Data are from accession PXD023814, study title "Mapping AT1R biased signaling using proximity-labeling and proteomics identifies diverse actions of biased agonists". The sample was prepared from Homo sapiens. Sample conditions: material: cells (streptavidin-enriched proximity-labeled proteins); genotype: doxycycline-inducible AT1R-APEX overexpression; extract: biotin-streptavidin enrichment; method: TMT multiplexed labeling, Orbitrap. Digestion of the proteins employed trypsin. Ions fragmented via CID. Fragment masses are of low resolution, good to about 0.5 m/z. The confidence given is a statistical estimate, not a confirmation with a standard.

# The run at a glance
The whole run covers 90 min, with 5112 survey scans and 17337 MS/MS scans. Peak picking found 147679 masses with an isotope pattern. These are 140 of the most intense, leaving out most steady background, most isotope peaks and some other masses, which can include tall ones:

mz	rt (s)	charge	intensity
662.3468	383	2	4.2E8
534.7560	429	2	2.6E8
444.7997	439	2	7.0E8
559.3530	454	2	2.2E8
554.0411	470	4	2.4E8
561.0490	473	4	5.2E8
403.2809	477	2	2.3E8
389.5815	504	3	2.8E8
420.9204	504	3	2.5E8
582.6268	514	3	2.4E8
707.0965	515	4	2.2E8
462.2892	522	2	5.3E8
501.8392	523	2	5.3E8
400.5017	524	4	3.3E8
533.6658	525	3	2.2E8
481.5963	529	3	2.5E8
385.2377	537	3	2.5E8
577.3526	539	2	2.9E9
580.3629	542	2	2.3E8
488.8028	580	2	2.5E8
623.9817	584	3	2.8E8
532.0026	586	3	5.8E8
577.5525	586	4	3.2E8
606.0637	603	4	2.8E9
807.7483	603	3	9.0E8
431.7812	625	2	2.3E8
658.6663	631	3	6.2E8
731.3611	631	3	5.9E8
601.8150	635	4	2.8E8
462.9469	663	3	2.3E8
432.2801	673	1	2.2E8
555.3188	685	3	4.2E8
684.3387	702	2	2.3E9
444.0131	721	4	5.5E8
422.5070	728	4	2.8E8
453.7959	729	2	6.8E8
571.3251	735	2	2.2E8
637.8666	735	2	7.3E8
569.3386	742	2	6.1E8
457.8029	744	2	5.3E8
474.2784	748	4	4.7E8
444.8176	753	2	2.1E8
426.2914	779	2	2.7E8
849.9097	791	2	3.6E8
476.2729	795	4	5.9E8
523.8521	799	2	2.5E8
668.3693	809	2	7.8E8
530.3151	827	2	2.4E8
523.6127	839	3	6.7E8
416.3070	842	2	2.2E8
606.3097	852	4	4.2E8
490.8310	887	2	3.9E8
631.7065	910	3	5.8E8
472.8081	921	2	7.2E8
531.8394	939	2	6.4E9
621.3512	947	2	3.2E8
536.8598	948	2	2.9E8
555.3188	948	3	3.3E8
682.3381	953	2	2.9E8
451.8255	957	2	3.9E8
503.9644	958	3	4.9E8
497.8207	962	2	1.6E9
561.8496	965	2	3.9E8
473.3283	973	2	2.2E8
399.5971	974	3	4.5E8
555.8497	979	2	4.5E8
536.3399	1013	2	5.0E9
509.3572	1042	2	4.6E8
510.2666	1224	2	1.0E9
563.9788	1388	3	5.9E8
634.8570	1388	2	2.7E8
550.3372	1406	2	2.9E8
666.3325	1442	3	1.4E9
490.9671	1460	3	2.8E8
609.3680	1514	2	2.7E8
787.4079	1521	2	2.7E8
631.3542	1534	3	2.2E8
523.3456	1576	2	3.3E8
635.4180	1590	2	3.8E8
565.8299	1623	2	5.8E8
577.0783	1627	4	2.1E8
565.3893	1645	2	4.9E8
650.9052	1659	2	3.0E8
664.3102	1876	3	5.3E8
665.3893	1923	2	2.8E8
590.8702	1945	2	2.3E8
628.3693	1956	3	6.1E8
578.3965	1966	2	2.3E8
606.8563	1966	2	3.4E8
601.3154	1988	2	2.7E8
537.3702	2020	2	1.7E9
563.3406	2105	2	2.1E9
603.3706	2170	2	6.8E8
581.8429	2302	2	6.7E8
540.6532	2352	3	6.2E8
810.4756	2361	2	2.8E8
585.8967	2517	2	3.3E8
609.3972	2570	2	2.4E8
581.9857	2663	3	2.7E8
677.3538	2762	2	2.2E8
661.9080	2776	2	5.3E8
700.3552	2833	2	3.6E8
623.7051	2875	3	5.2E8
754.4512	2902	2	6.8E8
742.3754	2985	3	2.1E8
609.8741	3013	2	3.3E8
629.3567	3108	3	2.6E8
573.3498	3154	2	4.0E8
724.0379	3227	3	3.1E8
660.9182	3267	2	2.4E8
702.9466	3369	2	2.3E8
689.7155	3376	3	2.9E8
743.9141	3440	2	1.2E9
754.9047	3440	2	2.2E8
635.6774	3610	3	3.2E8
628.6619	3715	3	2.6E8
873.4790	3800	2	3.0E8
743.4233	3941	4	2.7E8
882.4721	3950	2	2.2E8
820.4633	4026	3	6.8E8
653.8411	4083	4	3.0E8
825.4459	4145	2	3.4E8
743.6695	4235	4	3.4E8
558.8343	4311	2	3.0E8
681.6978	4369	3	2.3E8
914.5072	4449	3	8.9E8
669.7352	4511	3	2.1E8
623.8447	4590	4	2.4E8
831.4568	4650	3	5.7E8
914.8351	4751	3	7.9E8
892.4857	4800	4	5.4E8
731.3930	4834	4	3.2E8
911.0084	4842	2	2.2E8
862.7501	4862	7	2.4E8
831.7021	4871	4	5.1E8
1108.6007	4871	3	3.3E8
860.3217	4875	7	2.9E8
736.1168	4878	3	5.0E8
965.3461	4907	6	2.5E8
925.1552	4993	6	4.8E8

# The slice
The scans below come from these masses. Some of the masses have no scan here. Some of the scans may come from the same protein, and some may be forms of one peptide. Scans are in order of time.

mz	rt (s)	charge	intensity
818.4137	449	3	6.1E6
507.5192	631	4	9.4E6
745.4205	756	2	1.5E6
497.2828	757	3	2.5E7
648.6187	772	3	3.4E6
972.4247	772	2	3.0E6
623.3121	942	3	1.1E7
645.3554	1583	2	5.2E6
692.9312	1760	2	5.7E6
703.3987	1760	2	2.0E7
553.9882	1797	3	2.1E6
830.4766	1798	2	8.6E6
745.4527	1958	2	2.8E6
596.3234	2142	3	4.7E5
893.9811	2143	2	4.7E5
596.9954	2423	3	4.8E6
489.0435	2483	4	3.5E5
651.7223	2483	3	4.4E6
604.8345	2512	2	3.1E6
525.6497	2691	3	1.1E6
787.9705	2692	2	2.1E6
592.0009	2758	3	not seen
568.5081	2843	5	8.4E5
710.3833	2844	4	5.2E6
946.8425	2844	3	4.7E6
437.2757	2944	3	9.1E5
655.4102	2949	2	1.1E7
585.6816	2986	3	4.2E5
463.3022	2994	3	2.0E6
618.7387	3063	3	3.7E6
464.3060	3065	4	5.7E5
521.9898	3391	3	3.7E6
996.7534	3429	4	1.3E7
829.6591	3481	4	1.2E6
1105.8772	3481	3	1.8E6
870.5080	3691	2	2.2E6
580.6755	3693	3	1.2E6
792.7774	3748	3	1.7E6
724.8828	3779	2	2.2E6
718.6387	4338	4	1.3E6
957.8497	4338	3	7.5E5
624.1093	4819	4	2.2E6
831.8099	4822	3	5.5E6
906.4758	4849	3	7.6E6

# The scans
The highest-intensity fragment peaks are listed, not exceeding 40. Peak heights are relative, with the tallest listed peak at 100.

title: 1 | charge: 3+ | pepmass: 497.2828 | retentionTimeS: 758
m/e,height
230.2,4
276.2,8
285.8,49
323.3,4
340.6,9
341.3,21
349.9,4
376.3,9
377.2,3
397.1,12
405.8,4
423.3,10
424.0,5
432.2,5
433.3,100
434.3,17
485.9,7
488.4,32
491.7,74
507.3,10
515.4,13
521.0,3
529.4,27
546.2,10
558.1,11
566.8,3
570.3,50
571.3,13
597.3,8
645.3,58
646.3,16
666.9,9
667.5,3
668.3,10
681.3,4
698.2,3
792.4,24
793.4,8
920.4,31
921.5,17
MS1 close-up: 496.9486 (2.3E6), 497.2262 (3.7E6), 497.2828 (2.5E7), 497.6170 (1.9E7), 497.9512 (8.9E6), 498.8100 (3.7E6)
Annotated peaks: 376.3 y1 +K(tmt); 433.3 y2 +G; 570.3 y3 +H; 285.8 y3++; 698.2 y4 +Q; 349.9 y4++; 423.3 y5++ +F; 546.2 b3 +(tmt)-C(cam)VG; 645.3 b4 +V; 323.3 b4++; 792.4 b5 +F; 397.1 b5++; 920.4 b6 +Q; 529.4 b7++ +H; 558.1 b8++ +G; 377.2 y1 13C; 434.3 y2 13C; 571.3 y3 13C; 646.3 b4 13C; 793.4 b5 13C; 921.5 b6 13C
Proposed peptides:
1. (tmt)-C(cam)VGVFQHGK(tmt), probability 99%
From: Heat shock 70 kDa protein 1A (HSPA1A, P0DMV8) (or a close relative)

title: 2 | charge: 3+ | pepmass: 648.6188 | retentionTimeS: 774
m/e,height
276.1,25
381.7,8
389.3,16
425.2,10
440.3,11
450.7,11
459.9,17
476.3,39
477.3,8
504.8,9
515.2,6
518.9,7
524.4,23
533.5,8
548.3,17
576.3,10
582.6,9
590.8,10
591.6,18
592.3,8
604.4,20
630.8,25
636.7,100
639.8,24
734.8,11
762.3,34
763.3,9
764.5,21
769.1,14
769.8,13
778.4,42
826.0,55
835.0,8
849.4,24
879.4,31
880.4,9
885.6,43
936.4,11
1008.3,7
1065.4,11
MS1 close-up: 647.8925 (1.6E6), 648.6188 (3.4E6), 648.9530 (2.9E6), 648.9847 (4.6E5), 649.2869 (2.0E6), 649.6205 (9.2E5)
Annotated peaks: 276.1 y2 +TR; 389.3 y3 +L; 476.3 y4 +S; 604.4 y5 +Q; 879.4 y7 +DC(cam); 440.3 y7++; 1008.3 y8 +E; 504.8 y8++; 591.6 y10++ +SS; 576.3 b2 +(tmt)-C(cam)W; 762.3 b4 +GE; 381.7 b4++; 849.4 b5 +S; 936.4 b6 +S; 1065.4 b7 +E; 533.5 b7++; 590.8 b8++ +D; 734.8 b10++ +C(cam)Q; 778.4 b11++ +S; 835.0 b12++ +L; 885.6 b13++ +T; 524.4 b7-H2O++; 826.0 b12-H2O++; 548.3 a2 or y9++; 477.3 y4 13C; 763.3 b4 13C; 880.4 y7 13C
Proposed peptides:
1. (tmt)-C(cam)WGESSEDC(cam)QSLTR, probability 99%
From: Receptor tyrosine-protein kinase erbB-2 (ERBB2, P04626)

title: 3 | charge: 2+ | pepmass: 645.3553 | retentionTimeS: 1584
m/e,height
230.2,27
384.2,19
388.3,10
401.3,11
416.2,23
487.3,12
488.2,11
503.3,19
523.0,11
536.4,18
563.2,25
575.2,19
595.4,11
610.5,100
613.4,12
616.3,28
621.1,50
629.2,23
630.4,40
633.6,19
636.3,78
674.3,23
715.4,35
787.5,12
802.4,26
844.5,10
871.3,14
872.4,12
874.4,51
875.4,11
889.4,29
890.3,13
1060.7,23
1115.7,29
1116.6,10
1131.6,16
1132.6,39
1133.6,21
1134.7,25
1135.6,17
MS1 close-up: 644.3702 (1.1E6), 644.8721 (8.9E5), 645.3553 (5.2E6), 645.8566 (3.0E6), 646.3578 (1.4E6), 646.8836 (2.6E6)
Annotated peaks: 575.2 y5; 674.3 y6 +V; 787.5 y7 +I; 874.4 y8 +S; 416.2 b1 +(tmt)-W; 503.3 b2 +S; 616.3 b3 +I; 715.4 b4 +V; 802.4 b5 +S; 889.4 b6 +S; 1115.7 b8 +PE; 871.3 b6-H2O; 388.3 a1; 636.3 parent-H2O++; 875.4 y8 13C; 890.3 b6 13C; 1116.6 b8 13C
Proposed peptides:
1. (tmt)-WSIVSSPER, probability 99%
From: Tyrosine-protein phosphatase non-receptor type 13 (PTPN13, Q12923)

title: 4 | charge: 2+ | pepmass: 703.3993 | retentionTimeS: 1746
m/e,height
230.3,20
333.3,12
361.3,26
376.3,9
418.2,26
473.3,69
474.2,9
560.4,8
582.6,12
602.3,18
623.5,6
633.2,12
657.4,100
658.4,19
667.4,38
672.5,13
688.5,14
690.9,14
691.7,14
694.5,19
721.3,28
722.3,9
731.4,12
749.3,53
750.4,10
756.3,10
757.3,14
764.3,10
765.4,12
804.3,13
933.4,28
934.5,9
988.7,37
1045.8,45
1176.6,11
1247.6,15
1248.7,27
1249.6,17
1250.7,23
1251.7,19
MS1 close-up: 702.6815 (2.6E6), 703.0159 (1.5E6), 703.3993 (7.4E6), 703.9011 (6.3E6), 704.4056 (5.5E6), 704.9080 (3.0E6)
Annotated peaks: 376.3 y1 +K(tmt); 473.3 y2 +P; 560.4 y3 +S; 657.4 y4 +P; 804.3 y5 +F; 988.7 y7 +PS; 361.3 b1 +(tmt)-M; 418.2 b2 +G; 602.3 b4 +PS; 749.3 b5 +F; 933.4 b7 +PS; 731.4 b5-H2O; 333.3 a1; 694.5 parent-H2O++; 474.2 y2 13C; 658.4 y4 13C; 750.4 b5 13C; 934.5 b7 13C
Proposed peptides:
1. (tmt)-MGPSFPSPK(tmt), probability 99%
From: Nectin-2 (NECTIN2, Q92692)

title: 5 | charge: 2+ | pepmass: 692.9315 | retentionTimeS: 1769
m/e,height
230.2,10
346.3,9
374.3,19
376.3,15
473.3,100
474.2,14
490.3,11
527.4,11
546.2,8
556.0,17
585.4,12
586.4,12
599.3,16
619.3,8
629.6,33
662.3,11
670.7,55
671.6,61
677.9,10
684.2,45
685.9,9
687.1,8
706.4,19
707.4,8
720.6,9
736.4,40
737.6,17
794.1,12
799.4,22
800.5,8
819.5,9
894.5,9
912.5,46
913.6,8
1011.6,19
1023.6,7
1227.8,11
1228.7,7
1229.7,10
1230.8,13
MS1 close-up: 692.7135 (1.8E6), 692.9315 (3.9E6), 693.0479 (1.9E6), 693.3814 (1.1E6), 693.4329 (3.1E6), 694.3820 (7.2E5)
Annotated peaks: 376.3 y1 +K(tmt); 473.3 y2 +P; 586.4 y3 +L; 1011.6 y7; 374.3 b2 +(tmt)-GS; 585.4 b4 +PN; 799.4 b6 +LT; 912.5 b7 +L; 894.5 b7-H2O; 346.3 a2; 684.2 parent-H2O++; 474.2 y2 13C; 913.6 b7 13C
Proposed peptides:
1. (tmt)-GSPNLTLPK(tmt), probability 99%
From: Tyrosine-protein phosphatase non-receptor type 13 (PTPN13, Q12923)

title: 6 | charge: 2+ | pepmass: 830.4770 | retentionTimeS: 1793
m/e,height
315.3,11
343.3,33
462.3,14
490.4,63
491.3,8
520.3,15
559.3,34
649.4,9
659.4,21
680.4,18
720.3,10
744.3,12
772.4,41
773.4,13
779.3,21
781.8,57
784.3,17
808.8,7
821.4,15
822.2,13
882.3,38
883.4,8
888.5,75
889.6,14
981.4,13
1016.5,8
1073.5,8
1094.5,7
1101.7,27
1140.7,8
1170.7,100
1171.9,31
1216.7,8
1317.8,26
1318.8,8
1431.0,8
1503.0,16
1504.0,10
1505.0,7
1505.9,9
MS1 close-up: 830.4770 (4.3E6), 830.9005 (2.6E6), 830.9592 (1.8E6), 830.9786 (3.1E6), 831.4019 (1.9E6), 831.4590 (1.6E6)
Annotated peaks: 520.3 y3 +SGK(tmt); 649.4 y4 +E; 720.3 y5 +A; 888.5 y7 +PA; 1016.5 y8 +Q; 1170.7 y10 +PG; 1317.8 y11 +F; 659.4 y11++; 343.3 b1 +(tmt)-L; 490.4 b2 +F; 772.4 b5 +PGQ; 1140.7 b9; 315.3 a1; 462.3 a2; 559.3 a3; 821.4 parent-H2O++; 491.3 b2 13C; 773.4 b5 13C; 889.6 y7 13C; 1171.9 y10 13C; 1318.8 y11 13C
Proposed peptides:
1. (tmt)-LFPGQPAAESGK(tmt), probability 99%
From: Tyrosine-protein phosphatase non-receptor type 13 (PTPN13, Q12923)

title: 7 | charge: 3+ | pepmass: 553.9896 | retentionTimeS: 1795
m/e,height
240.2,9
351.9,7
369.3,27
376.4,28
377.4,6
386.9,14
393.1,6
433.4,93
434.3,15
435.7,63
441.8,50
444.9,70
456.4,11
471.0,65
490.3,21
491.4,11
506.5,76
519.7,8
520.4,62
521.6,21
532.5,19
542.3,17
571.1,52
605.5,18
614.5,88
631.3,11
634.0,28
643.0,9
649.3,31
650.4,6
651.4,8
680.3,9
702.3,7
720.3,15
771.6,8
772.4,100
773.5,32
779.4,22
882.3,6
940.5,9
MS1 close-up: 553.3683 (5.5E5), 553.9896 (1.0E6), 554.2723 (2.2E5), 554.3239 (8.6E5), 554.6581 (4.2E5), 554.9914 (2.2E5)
The same neutral mass as scan 6, in a different charge state and at about the same time. Shared peaks include that scan's b2, b5, y3, y4 and y5.
Annotated peaks: 376.4 y1 +K(tmt); 433.4 y2 +G; 520.4 y3 +S; 649.3 y4 +E; 720.3 y5 +A; 444.9 y7++ +PA; 490.3 b2 +(tmt)-LF; 772.4 b5 +PGQ; 435.7 b6++ +P; 940.5 b7 +A; 471.0 b7++; 506.5 b8++ +A; 571.1 b9++ +E; 614.5 b10++ +S; 643.0 b11++ +G; 631.3 y4-H2O; 702.3 y5-H2O; 605.5 b10-H2O++; 634.0 b11-H2O++; 377.4 y1 13C; 434.3 y2 13C; 773.5 b5 13C
Proposed peptides:
1. (tmt)-LFPGQPAAESGK(tmt), probability 99%
From: Tyrosine-protein phosphatase non-receptor type 13 (PTPN13, Q12923)

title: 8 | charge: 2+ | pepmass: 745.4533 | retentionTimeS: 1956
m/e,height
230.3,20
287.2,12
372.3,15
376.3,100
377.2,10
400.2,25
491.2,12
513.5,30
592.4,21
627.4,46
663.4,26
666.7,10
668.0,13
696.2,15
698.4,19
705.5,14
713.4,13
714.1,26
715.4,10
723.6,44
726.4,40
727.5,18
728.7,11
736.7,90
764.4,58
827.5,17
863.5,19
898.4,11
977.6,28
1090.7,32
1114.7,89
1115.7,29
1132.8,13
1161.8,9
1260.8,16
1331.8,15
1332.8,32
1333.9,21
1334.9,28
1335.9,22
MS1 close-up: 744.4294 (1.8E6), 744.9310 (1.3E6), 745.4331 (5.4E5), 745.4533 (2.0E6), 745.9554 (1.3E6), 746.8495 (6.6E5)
Annotated peaks: 376.3 y1 +K(tmt); 491.2 y2 +D; 592.4 y3 +T; 663.4 y4 +A; 764.4 y5 +T; 863.5 y6 +V; 977.6 y7 +N; 1090.7 y8 +L; 287.2 b1 +(tmt)-G; 400.2 b2 +I; 513.5 b3 +L; 627.4 b4 +N; 726.4 b5 +V; 827.5 b6 +T; 1114.7 b9 +ATD; 372.3 a2; 698.4 a5; 736.7 parent-H2O++; 377.2 y1 13C; 727.5 b5 13C; 1115.7 b9 13C
Proposed peptides:
1. (tmt)-GILNVTATDK(tmt), probability 99%
From: Heat shock 70 kDa protein 1A (HSPA1A, P0DMV8) (or a close relative)

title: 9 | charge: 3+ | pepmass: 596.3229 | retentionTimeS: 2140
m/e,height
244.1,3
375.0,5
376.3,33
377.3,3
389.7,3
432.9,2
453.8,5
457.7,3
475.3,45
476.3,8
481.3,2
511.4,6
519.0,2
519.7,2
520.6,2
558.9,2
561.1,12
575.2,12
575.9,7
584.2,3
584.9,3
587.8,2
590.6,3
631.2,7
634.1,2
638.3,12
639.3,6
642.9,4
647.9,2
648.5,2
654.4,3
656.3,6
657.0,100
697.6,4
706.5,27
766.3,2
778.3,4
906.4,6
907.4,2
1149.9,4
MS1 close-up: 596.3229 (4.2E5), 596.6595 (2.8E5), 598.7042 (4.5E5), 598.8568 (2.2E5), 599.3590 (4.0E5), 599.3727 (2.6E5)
Annotated peaks: 376.3 y1 +K(tmt); 475.3 y2 +V; 638.3 y3 +Y; 766.3 y4 +Q; 631.2 b3 +(tmt)-QLC(cam); 778.3 b4 +F; 906.4 b5 +Q; 453.8 b5++; 511.4 b6++ +D; 575.2 b7++ +Q; 657.0 b8++ +Y; 706.5 b9++ or y9-H2O++; 377.3 y1 13C; 476.3 y2 13C; 639.3 y3 13C; 907.4 b5 13C
Proposed peptides:
1. (tmt)-QLC(cam)FQDQYVK(tmt), probability 99%
From: Gem-associated protein 5 (GEMIN5, Q8TEQ6)

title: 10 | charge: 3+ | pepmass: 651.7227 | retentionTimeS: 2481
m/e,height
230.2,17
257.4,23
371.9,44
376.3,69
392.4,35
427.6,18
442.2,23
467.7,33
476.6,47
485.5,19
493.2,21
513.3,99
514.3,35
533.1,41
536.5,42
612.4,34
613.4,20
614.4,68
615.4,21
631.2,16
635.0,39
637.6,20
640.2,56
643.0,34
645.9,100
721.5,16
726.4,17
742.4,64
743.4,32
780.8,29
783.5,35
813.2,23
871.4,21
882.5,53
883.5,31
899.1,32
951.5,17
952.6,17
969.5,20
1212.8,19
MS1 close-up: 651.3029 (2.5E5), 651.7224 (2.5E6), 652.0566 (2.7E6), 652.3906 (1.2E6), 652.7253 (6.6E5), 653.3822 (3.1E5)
Annotated peaks: 376.3 y1 +K(tmt); 614.4 y3 +TH; 742.4 y5 +GA; 371.9 y5++; 871.4 y6 +E; 493.2 y7++ +L; 536.5 y8++ +S; 813.2 y14++; 612.4 b4; 726.4 b5 +N; 783.5 b6 +G; 882.5 b7 +V; 969.5 b8 +S; 485.5 b8++; 635.0 b11++ +LEG; 951.5 b8-H2O; 952.6 b8-NH3; 533.1 b9-H2O++; 257.4 y2++ or b3++; 513.3 y2 or b3; 645.9 parent-H2O+++; 615.4 y3 13C; 743.4 y5 13C; 883.5 b7 13C
Proposed peptides:
1. (tmt)-VLAVNGVSLEGATHK(tmt), probability 99%
From: Tyrosine-protein phosphatase non-receptor type 13 (PTPN13, Q12923)

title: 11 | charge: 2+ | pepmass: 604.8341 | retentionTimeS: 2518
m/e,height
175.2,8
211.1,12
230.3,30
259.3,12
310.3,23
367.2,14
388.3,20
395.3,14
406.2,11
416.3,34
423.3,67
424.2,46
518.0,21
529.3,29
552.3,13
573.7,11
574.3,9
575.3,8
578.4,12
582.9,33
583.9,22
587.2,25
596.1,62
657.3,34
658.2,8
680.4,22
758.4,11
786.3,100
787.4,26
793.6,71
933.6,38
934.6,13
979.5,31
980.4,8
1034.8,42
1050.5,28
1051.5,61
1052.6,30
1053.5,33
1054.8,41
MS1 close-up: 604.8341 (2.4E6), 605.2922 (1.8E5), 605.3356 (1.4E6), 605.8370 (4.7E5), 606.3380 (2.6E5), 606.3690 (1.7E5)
Annotated peaks: 175.2 y1 +R; 423.3 y3 +FT; 552.3 y4 +E; 680.4 y5 +Q; 793.6 y6 +L; 416.3 b1 +(tmt)-W; 529.3 b2 +L; 657.3 b3 +Q; 786.3 b4 +E; 933.6 b5 +F; 1034.8 b6 +T; 259.3 y2-NH3; 406.2 y3-NH3; 388.3 a1; 758.4 a4; 596.1 parent-H2O++; 658.2 b3 13C; 787.4 b4 13C; 934.6 b5 13C
Proposed peptides:
1. (tmt)-WLQEFTR, probability 99%
From: Piezo-type mechanosensitive ion channel component 1 (PIEZO1, Q92508)

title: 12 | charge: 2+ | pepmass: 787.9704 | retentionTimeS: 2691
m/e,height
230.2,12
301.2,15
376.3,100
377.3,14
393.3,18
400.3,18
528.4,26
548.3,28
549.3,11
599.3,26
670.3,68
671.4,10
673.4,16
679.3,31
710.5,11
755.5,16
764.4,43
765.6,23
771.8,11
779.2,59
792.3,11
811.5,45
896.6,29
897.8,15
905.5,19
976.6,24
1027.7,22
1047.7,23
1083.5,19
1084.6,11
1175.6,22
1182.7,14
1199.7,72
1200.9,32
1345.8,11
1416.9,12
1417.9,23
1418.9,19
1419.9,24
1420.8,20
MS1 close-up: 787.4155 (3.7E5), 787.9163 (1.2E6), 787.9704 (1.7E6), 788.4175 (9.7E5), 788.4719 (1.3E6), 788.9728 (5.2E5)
Annotated peaks: 376.3 y1 +K(tmt); 548.3 y3 +GD; 679.3 y4 +M; 792.3 y5 +L; 905.5 y6 +I; 976.6 y7 +A; 1047.7 y8 +A; 1175.6 y9 +Q; 301.2 b1 +(tmt)-A; 400.3 b2 +V; 528.4 b3 +Q; 599.3 b4 +A; 670.3 b5 +A; 896.6 b7 +IL; 1027.7 b8 +M; 1199.7 b10 +GD; 1182.7 b10-NH3; 755.5 a6; 779.2 parent-H2O++; 377.3 y1 13C; 549.3 y3 13C; 671.4 b5 13C; 897.8 b7 13C; 1200.9 b10 13C
Proposed peptides:
1. (tmt)-AVQAAILMGDK(tmt), probability 99%
From: Heat shock 70 kDa protein 1A (HSPA1A, P0DMV8) (or a close relative)

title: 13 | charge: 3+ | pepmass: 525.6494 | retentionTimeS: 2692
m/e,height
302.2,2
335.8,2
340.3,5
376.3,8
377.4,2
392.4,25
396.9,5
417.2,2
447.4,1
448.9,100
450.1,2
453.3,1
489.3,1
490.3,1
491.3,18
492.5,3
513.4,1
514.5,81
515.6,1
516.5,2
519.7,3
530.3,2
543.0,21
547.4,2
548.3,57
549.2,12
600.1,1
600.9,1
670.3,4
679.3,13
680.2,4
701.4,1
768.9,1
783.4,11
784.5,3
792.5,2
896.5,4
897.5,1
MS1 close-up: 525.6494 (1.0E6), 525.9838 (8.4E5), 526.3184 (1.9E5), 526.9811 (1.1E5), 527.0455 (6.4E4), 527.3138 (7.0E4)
Same neutral mass as scan 12, at another charge and at about the same time. Shared peaks include scan 12's b5, b7, y1, y3, y4 and y5.
Annotated peaks: 376.3 y1 +K(tmt); 491.3 y2 +D; 548.3 y3 +G; 679.3 y4 +M; 340.3 y4++; 792.5 y5 +L; 396.9 y5++; 670.3 b5; 335.8 b5++; 783.4 b6 +I; 392.4 b6++; 896.5 b7 +L; 448.9 b7++; 514.5 b8++ +M; 543.0 b9++ +G; 530.3 y3-H2O; 519.7 parent-H2O+++; 377.4 y1 13C; 492.5 y2 13C; 549.2 y3 13C; 680.2 y4 13C; 784.5 b6 13C; 897.5 b7 13C
Proposed peptides:
1. (tmt)-AVQAAILMGDK(tmt), probability 99%
From: Heat shock 70 kDa protein 1A (HSPA1A, P0DMV8) (or a close relative)

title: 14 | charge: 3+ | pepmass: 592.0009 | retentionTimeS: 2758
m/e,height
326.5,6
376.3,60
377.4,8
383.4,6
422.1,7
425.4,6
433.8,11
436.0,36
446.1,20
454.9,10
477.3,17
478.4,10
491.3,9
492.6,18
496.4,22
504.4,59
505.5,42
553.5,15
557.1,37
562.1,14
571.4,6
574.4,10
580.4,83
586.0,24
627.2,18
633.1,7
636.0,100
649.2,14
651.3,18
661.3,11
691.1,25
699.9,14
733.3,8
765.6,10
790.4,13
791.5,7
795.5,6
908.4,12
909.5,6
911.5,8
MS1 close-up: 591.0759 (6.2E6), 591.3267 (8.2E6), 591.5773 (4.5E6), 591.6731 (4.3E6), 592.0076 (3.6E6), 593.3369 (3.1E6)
Annotated peaks: 376.3 y1 +K(tmt); 504.4 y2 +Q; 651.3 y3 +F; 326.5 y3++; 765.6 y4 +N; 383.4 y4++; 433.8 y5++ +T; 795.5 b5; 908.4 b6 +L; 454.9 b6++; 636.0 b9++ +TNF; 496.4 b7-H2O++; 553.5 b8-H2O++; 586.0 parent-H2O+++; 377.4 y1 13C; 909.5 b6 13C
Proposed peptides:
1. (tmt)-EFTTSLTNFQK(tmt), probability 90%
From: Syntaxin-7 (STX7, O15400)

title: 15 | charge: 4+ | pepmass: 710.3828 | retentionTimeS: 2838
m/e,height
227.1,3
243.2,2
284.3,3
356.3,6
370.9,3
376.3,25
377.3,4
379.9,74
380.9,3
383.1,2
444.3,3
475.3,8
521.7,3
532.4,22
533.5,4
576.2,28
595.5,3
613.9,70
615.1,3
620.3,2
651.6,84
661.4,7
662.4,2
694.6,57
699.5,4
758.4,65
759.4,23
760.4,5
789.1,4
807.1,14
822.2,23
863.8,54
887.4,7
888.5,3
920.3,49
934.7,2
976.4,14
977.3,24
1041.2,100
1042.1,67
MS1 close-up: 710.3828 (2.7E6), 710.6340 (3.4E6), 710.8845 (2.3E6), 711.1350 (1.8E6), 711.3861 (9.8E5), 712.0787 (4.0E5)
Annotated peaks: 376.3 y1 +K(tmt); 475.3 y2 +V; 532.4 y3 +G; 661.4 y4 +E; 758.4 y5 +P; 379.9 y5++; 887.4 y6 +E; 444.3 y6++; 694.6 b10++; 807.1 b12++ +PQ; 863.8 b13++ +I; 920.3 b14++ +L; 976.4 b15++ +L; 1041.2 b16++ +E; 377.3 y1 13C; 533.5 y3 13C; 662.4 y4 13C; 888.5 y6 13C
Proposed peptides:
1. (tmt)-EEPSSIEDRDPQILLEPEGVK(tmt), probability 99%
From: Fibroblast growth factor receptor substrate 2 (FRS2, Q8WU20)

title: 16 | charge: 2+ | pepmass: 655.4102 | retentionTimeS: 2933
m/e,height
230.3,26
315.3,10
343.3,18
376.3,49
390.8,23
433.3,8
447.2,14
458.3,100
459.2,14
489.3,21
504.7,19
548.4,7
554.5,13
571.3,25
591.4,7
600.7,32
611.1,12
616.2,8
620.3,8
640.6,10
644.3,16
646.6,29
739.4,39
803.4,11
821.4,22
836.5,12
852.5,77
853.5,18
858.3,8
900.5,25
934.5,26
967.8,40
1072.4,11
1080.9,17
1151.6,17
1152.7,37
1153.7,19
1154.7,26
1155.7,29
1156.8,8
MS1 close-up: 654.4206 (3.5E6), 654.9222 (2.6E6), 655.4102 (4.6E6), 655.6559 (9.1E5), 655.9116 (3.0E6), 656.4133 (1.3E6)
Annotated peaks: 376.3 y1 +K(tmt); 489.3 y2 +I; 739.4 y4 +SY; 852.5 y5 +L; 967.8 y6 +D; 343.3 b1 +(tmt)-L; 458.3 b2 +D; 571.3 b3 +L; 821.4 b5 +SY; 934.5 b6 +I; 803.4 b5-H2O; 315.3 a1; 646.6 parent-H2O++; 459.2 b2 13C; 853.5 y5 13C
Proposed peptides:
1. (tmt)-LDLSYIK(tmt), probability 95%
From: Tyrosine-protein phosphatase non-receptor type 13 (PTPN13, Q12923)

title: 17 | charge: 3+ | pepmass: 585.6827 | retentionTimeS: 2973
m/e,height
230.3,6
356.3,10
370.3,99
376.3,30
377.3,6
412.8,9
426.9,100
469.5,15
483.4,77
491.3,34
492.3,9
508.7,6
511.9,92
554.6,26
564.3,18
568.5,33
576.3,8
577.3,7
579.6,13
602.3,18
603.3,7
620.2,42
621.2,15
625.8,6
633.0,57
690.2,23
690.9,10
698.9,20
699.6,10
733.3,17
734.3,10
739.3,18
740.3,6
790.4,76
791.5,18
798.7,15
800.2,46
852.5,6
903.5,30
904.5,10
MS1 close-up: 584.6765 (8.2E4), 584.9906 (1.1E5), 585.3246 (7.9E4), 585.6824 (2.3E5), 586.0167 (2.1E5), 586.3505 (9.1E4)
Annotated peaks: 376.3 y1 +K(tmt); 491.3 y2 +D; 620.2 y3 +E; 733.3 y4 +L; 790.4 y5 +G; 903.5 y6 +I; 508.7 y7++ +I; 602.3 b3 +(tmt)-QML; 739.3 b4 +H; 370.3 b4++; 852.5 b5 +I; 426.9 b5++; 483.4 b6++ +I; 511.9 b7++ +G; 568.5 b8++ +L; 633.0 b9++ +E; 579.6 parent-H2O+++; 377.3 y1 13C; 492.3 y2 13C; 621.2 y3 13C; 734.3 y4 13C; 740.3 b4 13C; 791.5 y5 13C; 904.5 y6 13C
Proposed peptides:
1. (tmt)-QMLHIIGLEDK(tmt), probability 90%
From: Phospholipid-transporting ATPase ABCA3 (ABCA3, Q99758)

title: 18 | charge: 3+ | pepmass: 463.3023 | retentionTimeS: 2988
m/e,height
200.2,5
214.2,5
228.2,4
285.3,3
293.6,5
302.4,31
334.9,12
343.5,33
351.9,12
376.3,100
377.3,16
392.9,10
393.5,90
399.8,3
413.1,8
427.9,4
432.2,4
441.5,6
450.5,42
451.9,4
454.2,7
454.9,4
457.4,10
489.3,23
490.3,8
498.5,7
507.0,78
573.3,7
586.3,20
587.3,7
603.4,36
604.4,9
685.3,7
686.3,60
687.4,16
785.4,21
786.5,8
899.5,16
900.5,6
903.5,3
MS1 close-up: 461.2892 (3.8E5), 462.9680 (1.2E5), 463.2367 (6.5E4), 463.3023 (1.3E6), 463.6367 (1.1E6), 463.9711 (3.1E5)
Annotated peaks: 376.3 y1 +K(tmt); 489.3 y2 +L; 603.4 y3 +N; 302.4 y3++; 351.9 y4++ +V; 573.3 b3 +(tmt)-EIT; 686.3 b4 +L; 343.5 b4++; 785.4 b5 +V; 393.5 b5++; 899.5 b6 +N; 450.5 b6++; 507.0 b7++ +L; 586.3 y3-NH3; 454.2 b2-H2O; 334.9 b4-H2O++; 457.4 parent-H2O+++; 377.3 y1 13C; 490.3 y2 13C; 587.3 y3-NH3 13C; 604.4 y3 13C; 687.4 b4 13C; 786.5 b5 13C; 900.5 b6 13C
Proposed peptides:
1. (tmt)-EITLVNLK(tmt), probability 99%
From: Tyrosine-protein phosphatase non-receptor type 13 (PTPN13, Q12923)

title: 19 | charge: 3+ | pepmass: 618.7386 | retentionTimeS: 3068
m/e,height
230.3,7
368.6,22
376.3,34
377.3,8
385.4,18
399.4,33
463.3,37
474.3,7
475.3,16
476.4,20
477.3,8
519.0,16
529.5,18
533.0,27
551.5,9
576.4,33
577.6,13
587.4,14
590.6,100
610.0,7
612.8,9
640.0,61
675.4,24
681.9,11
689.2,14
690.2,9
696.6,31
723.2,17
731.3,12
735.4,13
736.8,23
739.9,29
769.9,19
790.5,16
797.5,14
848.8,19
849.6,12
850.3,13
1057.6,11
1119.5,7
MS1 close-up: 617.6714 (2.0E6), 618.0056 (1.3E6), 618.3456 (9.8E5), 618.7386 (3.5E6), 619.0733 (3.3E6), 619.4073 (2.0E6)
Annotated peaks: 376.3 y1 +K(tmt); 463.3 y2 +S; 576.4 y3 +L; 675.4 y4 +V; 790.5 y5 +D; 1057.6 y8 +PGI; 529.5 y8++; 587.4 b1 +(tmt)-K(tmt); 797.5 b3 +PI; 399.4 b3++; 476.4 b5++ +PG; 533.0 b6++ +I; 590.6 b7++ +D; 640.0 b8++ +V; 696.6 b9++ +L; 739.9 b10++ +S; 612.8 parent-H2O+++; 377.3 y1 13C
Proposed peptides:
1. (tmt)-K(tmt)PIPGIDVLSK(tmt), probability 99%
From: Tyrosine-protein phosphatase non-receptor type 13 (PTPN13, Q12923)

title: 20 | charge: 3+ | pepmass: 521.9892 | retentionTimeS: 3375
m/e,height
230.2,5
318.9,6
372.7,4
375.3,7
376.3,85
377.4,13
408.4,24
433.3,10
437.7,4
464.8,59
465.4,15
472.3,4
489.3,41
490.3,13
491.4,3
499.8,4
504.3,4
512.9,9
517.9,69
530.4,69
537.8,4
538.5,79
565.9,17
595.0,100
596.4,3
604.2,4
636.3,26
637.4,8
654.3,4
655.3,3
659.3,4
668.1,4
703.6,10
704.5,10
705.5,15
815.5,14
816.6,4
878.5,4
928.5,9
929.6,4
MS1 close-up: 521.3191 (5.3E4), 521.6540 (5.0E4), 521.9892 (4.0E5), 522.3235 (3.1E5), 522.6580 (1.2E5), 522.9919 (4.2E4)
Annotated peaks: 376.3 y1 +K(tmt); 489.3 y2 +L; 636.3 y3 +F; 318.9 y3++; 375.3 y4++ +L; 372.7 b6++; 815.5 b7 +A; 408.4 b7++; 928.5 b8 +L; 464.8 b8++; 538.5 b9++ +F; 595.0 b10++ +L; 472.3 y2-NH3; 377.4 y1 13C; 490.3 y2 13C; 637.4 y3 13C; 816.6 b7 13C; 929.6 b8 13C
Proposed peptides:
1. (tmt)-VGASEAALFLK(tmt), probability 85%

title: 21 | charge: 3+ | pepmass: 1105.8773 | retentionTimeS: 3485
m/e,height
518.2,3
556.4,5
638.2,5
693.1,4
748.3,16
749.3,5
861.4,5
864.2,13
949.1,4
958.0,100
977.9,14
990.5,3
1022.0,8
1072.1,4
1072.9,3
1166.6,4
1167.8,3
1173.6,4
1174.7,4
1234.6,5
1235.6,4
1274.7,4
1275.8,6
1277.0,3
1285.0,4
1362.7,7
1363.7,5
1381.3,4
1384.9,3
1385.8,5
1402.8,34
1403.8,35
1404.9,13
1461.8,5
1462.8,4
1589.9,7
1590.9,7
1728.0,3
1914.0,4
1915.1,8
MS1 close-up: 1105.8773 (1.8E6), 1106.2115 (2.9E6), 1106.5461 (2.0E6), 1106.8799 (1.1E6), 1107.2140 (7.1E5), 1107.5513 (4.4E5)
Annotated peaks: 518.2 y4; 748.3 y6 +TE; 861.4 y7 +I; 990.5 y8 +E; 1234.6 y10 +DE; 1362.7 y11 +Q; 1461.8 y12 +V; 1589.9 y13 +Q; 1914.0 y16 +PQV; 1022.0 y17++ +Q; 1072.1 y18++ +T; 556.4 b3 +(tmt)-NLV; 1173.6 b8; 1274.7 b9 +T; 1402.8 b10 +Q; 864.2 b13++ +PQV; 977.9 b15++ +QV; 1285.0 b20++; 1384.9 b10-H2O; 1385.8 b10-NH3; 1275.8 b20-H2O++; 749.3 y6 13C; 1174.7 b8 13C; 1235.6 y10 13C; 1363.7 y11 13C; 1403.8 b10 13C; 1462.8 y12 13C; 1590.9 y13 13C
Proposed peptides:
1. (tmt)-NLVSWESQTQPQVQVQDEEITEDDLR, probability 90%
From: Syntaxin-7 (STX7, O15400)

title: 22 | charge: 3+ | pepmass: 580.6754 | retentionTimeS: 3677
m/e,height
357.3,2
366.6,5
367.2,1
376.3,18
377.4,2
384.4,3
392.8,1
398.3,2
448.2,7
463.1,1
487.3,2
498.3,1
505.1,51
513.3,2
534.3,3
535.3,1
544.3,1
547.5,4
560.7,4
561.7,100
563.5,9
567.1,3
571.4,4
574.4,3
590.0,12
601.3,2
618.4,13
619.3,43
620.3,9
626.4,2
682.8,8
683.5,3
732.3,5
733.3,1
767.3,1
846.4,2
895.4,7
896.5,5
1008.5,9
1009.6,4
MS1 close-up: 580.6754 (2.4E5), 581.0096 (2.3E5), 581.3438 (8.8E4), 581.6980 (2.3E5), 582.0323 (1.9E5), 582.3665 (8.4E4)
Annotated peaks: 376.3 y1 +K(tmt); 619.3 y4 +GGE; 732.3 y5 +I; 560.7 y8++ +FQI; 563.5 b3 +(tmt)-YGL; 895.4 b6 +GFQ; 448.2 b6++; 1008.5 b7 +I; 561.7 b8++ +I; 590.0 b9++ +G; 618.4 b10++ +G; 682.8 b11++ +E; 601.3 y4-H2O; 505.1 y2 or b7++; 377.4 y1 13C; 733.3 y5 13C; 896.5 b6 13C; 1009.6 b7 13C
Proposed peptides:
1. (tmt)-YGLGFQIIGGEK(tmt), probability 99%
From: Tyrosine-protein phosphatase non-receptor type 13 (PTPN13, Q12923)

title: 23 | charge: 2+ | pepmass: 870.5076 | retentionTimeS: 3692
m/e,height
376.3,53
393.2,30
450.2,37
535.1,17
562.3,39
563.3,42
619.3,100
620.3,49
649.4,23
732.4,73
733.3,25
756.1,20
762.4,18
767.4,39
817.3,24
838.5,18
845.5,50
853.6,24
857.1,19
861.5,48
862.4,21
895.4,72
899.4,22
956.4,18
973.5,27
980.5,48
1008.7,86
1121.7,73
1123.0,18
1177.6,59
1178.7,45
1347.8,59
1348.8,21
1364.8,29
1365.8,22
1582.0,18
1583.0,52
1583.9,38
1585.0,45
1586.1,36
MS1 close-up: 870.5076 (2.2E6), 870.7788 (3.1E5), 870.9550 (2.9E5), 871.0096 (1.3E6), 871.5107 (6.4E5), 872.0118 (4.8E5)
The same neutral mass as scan 22, in a different charge state and at about the same time. Recurring here: scan 22's b3, b6, y1, y4 and y5.
Annotated peaks: 376.3 y1 +K(tmt); 562.3 y3 +GE; 619.3 y4 +G; 732.4 y5 +I; 845.5 y6 +I; 973.5 y7 +Q; 1177.6 y9 +GF; 1347.8 y11 +GL; 393.2 b1 +(tmt)-Y; 450.2 b2 +G; 563.3 b3 +L; 767.4 b5 +GF; 895.4 b6 +Q; 1121.7 b8 +II; 1364.8 b11 +GGE; 861.5 parent-H2O++; 733.3 y5 13C; 1348.8 y11 13C; 1365.8 b11 13C
Proposed peptides:
1. (tmt)-YGLGFQIIGGEK(tmt), probability 99%
From: Tyrosine-protein phosphatase non-receptor type 13 (PTPN13, Q12923)

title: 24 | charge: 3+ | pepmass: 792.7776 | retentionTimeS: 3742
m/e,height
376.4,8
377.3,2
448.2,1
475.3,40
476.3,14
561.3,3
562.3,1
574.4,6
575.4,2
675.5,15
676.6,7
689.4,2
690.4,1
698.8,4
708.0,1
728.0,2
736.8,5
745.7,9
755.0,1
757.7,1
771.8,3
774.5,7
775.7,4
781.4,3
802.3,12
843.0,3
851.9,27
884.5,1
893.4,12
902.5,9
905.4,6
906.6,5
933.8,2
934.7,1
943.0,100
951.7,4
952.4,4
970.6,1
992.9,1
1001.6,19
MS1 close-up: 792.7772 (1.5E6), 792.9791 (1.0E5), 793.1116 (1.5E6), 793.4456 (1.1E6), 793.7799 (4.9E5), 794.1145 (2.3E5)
Annotated peaks: 376.4 y1 +K(tmt); 475.3 y2 +V; 574.4 y3 +V; 675.5 y4 +T; 774.5 y5 +V; 561.3 b3 +(tmt)-FAI; 689.4 b4 +Q; 905.4 b6 +TD; 745.7 b12++; 802.3 b13++ +L; 851.9 b14++ +V; 951.7 b16++ +TV; 893.4 b15-H2O++ or b15-NH3++; 476.3 y2 13C; 562.3 b3 13C; 575.4 y3 13C; 676.6 y4 13C
Proposed peptides:
1. (tmt)-FAIQTDPNSNDGLVTVVK(tmt), probability 99%
From: Cadherin-2 (CDH2, P19022)

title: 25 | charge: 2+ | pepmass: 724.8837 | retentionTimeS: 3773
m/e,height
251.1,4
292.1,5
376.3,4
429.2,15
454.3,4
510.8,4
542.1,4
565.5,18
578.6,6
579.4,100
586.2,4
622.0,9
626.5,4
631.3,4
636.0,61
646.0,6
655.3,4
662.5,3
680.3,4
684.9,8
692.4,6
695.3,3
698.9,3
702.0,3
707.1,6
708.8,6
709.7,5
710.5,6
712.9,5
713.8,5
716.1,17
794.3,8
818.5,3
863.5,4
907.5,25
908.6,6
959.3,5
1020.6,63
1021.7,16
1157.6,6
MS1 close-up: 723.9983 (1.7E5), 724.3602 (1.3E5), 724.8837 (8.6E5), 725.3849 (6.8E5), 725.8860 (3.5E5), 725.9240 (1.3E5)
Annotated peaks: 292.1 y2 +LC(cam); 429.2 y3 +H; 655.3 y5 +LL; 818.5 y6 +Y; 631.3 b3 +(tmt)-IC(cam)Q; 794.3 b4 +Y; 907.5 b5 +L; 1020.6 b6 +L; 1157.6 b7 +H; 579.4 b7++; 636.0 b8++ +L; 716.1 parent-H2O++; 908.6 b5 13C; 1021.7 b6 13C
Proposed peptides:
1. (tmt)-IC(cam)QYLLHLC(cam), probability 99%
From: Tyrosine-protein phosphatase non-receptor type 13 (PTPN13, Q12923)

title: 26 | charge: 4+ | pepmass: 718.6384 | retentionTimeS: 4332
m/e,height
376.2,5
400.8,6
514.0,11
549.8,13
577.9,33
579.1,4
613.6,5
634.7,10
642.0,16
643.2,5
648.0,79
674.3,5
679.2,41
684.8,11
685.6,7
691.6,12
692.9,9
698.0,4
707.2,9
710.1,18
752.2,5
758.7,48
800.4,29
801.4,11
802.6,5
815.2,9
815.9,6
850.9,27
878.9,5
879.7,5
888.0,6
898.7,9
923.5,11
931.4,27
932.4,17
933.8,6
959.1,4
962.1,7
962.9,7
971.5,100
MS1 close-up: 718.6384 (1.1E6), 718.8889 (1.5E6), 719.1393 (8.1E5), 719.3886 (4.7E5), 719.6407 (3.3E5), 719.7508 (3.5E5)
Annotated peaks: 376.2 y1 +K(tmt); 514.0 y7++; 577.9 y9++ +GA; 634.7 y10++ +L; 684.8 y11++ +T; 758.7 y12++ +F; 815.2 y13++ +L; 971.5 y16++ +PSQ; 648.0 y16+++; 691.6 y17+++ +M; 800.4 b5; 931.4 b6 +M; 888.0 b14++; 923.5 b15++ +A; 962.1 y16-H2O++; 801.4 b5 13C; 932.4 b6 13C
Proposed peptides:
1. (tmt)-LEAQEMPSQLFTLGASEHSPLK(tmt), probability 99%
From: Nectin-2 (NECTIN2, Q92692)

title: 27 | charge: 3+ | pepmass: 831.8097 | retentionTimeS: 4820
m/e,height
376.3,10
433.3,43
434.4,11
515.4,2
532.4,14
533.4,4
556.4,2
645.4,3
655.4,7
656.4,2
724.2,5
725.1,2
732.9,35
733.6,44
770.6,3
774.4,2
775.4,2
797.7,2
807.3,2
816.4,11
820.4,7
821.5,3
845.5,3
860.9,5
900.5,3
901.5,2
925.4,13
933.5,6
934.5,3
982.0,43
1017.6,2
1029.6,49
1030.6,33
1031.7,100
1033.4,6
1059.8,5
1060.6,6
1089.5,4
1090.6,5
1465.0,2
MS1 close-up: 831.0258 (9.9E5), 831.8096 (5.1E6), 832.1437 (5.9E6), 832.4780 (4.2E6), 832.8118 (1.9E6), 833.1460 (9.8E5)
Annotated peaks: 376.3 y1 +K(tmt); 433.3 y2 +G; 532.4 y3 +V; 645.4 y4 +L; 774.4 y5 +E; 845.5 y6 +A; 1465.0 y12; 732.9 y12++; 797.7 y13++ +E; 556.4 b3 +(tmt)-NVI; 655.4 b4 +V; 900.5 b6 +NM; 1029.6 b7 +E; 925.4 b15++; 982.0 b16++ +L; 1059.8 b18++ +VG; 515.4 y3-NH3; 816.4 b13-H2O++ or b13-NH3++; 434.4 y2 13C; 533.4 y3 13C; 656.4 b4 13C; 901.5 b6 13C; 1030.6 b7 13C
Proposed peptides:
1. (tmt)-NVIVNMEPPPQTVAELVGK(tmt), probability 99%
From: Tyrosine-protein phosphatase non-receptor type 13 (PTPN13, Q12923)

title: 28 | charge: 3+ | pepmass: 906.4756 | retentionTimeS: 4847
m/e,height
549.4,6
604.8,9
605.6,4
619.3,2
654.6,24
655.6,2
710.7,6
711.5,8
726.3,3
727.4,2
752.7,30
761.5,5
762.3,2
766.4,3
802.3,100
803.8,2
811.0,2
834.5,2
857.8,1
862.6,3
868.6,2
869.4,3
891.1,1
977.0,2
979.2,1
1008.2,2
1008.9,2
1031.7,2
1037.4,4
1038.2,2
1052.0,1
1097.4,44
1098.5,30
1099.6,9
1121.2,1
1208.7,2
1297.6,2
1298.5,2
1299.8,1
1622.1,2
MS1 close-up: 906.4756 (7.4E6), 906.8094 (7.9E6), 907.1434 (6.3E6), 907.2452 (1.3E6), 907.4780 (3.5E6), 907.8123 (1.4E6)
Annotated peaks: 766.4 y6; 1097.4 y9 +PAY; 549.4 y9++; 1297.6 y11 +TV; 726.3 b4; 1208.7 b9; 604.8 b9++; 654.6 b10++ +V; 710.7 b11++ +I; 761.5 b12++ +T; 811.0 b13++ +V; 977.0 b16++ +PAY; 752.7 b12-H2O++; 802.3 b13-H2O++; 727.4 b4 13C; 1098.5 y9 13C; 1298.5 y11 13C
Proposed peptides:
1. (tmt)-YLGYPVTNAVITVPAYFNDSQR, probability 90%
From: Heat shock 70 kDa protein 1A (HSPA1A, P0DMV8)

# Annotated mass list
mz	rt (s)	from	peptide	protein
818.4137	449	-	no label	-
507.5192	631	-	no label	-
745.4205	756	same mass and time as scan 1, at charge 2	(tmt)-C(cam)VGVFQHGK(tmt)	HSPA1A (or a close relative)
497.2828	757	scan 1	(tmt)-C(cam)VGVFQHGK(tmt)	HSPA1A (or a close relative)
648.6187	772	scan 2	(tmt)-C(cam)WGESSEDC(cam)QSLTR	ERBB2
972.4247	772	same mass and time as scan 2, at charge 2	(tmt)-C(cam)WGESSEDC(cam)QSLTR	ERBB2
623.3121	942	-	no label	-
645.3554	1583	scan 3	(tmt)-WSIVSSPER	PTPN13
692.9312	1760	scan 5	(tmt)-GSPNLTLPK(tmt)	PTPN13
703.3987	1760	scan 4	(tmt)-MGPSFPSPK(tmt)	NECTIN2
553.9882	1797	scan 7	(tmt)-LFPGQPAAESGK(tmt)	PTPN13
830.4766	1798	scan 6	(tmt)-LFPGQPAAESGK(tmt)	PTPN13
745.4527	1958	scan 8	(tmt)-GILNVTATDK(tmt)	HSPA1A (or a close relative)
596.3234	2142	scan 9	(tmt)-QLC(cam)FQDQYVK(tmt)	GEMIN5
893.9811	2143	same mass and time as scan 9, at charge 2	(tmt)-QLC(cam)FQDQYVK(tmt)	GEMIN5
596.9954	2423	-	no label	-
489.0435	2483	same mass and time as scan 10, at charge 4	(tmt)-VLAVNGVSLEGATHK(tmt)	PTPN13
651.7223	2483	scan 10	(tmt)-VLAVNGVSLEGATHK(tmt)	PTPN13
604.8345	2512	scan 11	(tmt)-WLQEFTR	PIEZO1
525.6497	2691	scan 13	(tmt)-AVQAAILMGDK(tmt)	HSPA1A (or a close relative)
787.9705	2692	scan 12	(tmt)-AVQAAILMGDK(tmt)	HSPA1A (or a close relative)
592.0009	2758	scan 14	(tmt)-EFTTSLTNFQK(tmt)	STX7
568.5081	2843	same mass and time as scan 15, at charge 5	(tmt)-EEPSSIEDRDPQILLEPEGVK(tmt)	FRS2
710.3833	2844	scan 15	(tmt)-EEPSSIEDRDPQILLEPEGVK(tmt)	FRS2
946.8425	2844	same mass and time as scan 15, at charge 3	(tmt)-EEPSSIEDRDPQILLEPEGVK(tmt)	FRS2
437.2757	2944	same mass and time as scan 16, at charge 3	(tmt)-LDLSYIK(tmt)	PTPN13
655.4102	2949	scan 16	(tmt)-LDLSYIK(tmt)	PTPN13
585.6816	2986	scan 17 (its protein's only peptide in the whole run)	(tmt)-QMLHIIGLEDK(tmt)	ABCA3 (rests on one peptide)
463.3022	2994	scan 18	(tmt)-EITLVNLK(tmt)	PTPN13
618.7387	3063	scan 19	(tmt)-K(tmt)PIPGIDVLSK(tmt)	PTPN13
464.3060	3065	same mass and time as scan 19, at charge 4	(tmt)-K(tmt)PIPGIDVLSK(tmt)	PTPN13
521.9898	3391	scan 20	(tmt)-VGASEAALFLK(tmt)	-
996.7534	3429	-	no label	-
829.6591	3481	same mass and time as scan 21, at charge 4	(tmt)-NLVSWESQTQPQVQVQDEEITEDDLR	STX7
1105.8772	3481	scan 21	(tmt)-NLVSWESQTQPQVQVQDEEITEDDLR	STX7
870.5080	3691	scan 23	(tmt)-YGLGFQIIGGEK(tmt)	PTPN13
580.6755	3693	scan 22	(tmt)-YGLGFQIIGGEK(tmt)	PTPN13
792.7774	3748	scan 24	(tmt)-FAIQTDPNSNDGLVTVVK(tmt)	CDH2
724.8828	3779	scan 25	(tmt)-IC(cam)QYLLHLC(cam)	PTPN13
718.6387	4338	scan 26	(tmt)-LEAQEMPSQLFTLGASEHSPLK(tmt)	NECTIN2
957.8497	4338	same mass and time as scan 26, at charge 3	(tmt)-LEAQEMPSQLFTLGASEHSPLK(tmt)	NECTIN2
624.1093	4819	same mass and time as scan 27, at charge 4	(tmt)-NVIVNMEPPPQTVAELVGK(tmt)	PTPN13
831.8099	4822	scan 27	(tmt)-NVIVNMEPPPQTVAELVGK(tmt)	PTPN13
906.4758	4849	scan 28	(tmt)-YLGYPVTNAVITVPAYFNDSQR	HSPA1A

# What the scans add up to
- Scans 1, 8, 12, 13 and 28: 4 peptides of Heat shock 70 kDa protein 1A (HSPA1A, P0DMV8). These scans cover residues 17-25, 134-155, 374-384 and 484-493 of its 641 residues. 3 of the peptides could also come from a close relative.
- Scans 3, 5, 6, 7, 10, 16, 18, 19, 22, 23, 25 and 27: 10 peptides of Tyrosine-protein phosphatase non-receptor type 13 (PTPN13, Q12923). These scans cover residues 285-295, 738-744, 853-861, 984-1002, 1081-1097, 1102-1113, 1418-1432, 1536-1547 and 2031-2039 of its 2485 residues.
- Scans 4 and 26: 2 peptides of Nectin-2 (NECTIN2, Q92692). These scans cover residues 89-97 and 415-436 of its 538 residues.
- Scans 14 and 21: 2 peptides of Syntaxin-7 (STX7, O15400). These scans cover residues 96-106 and 141-166 of its 261 residues.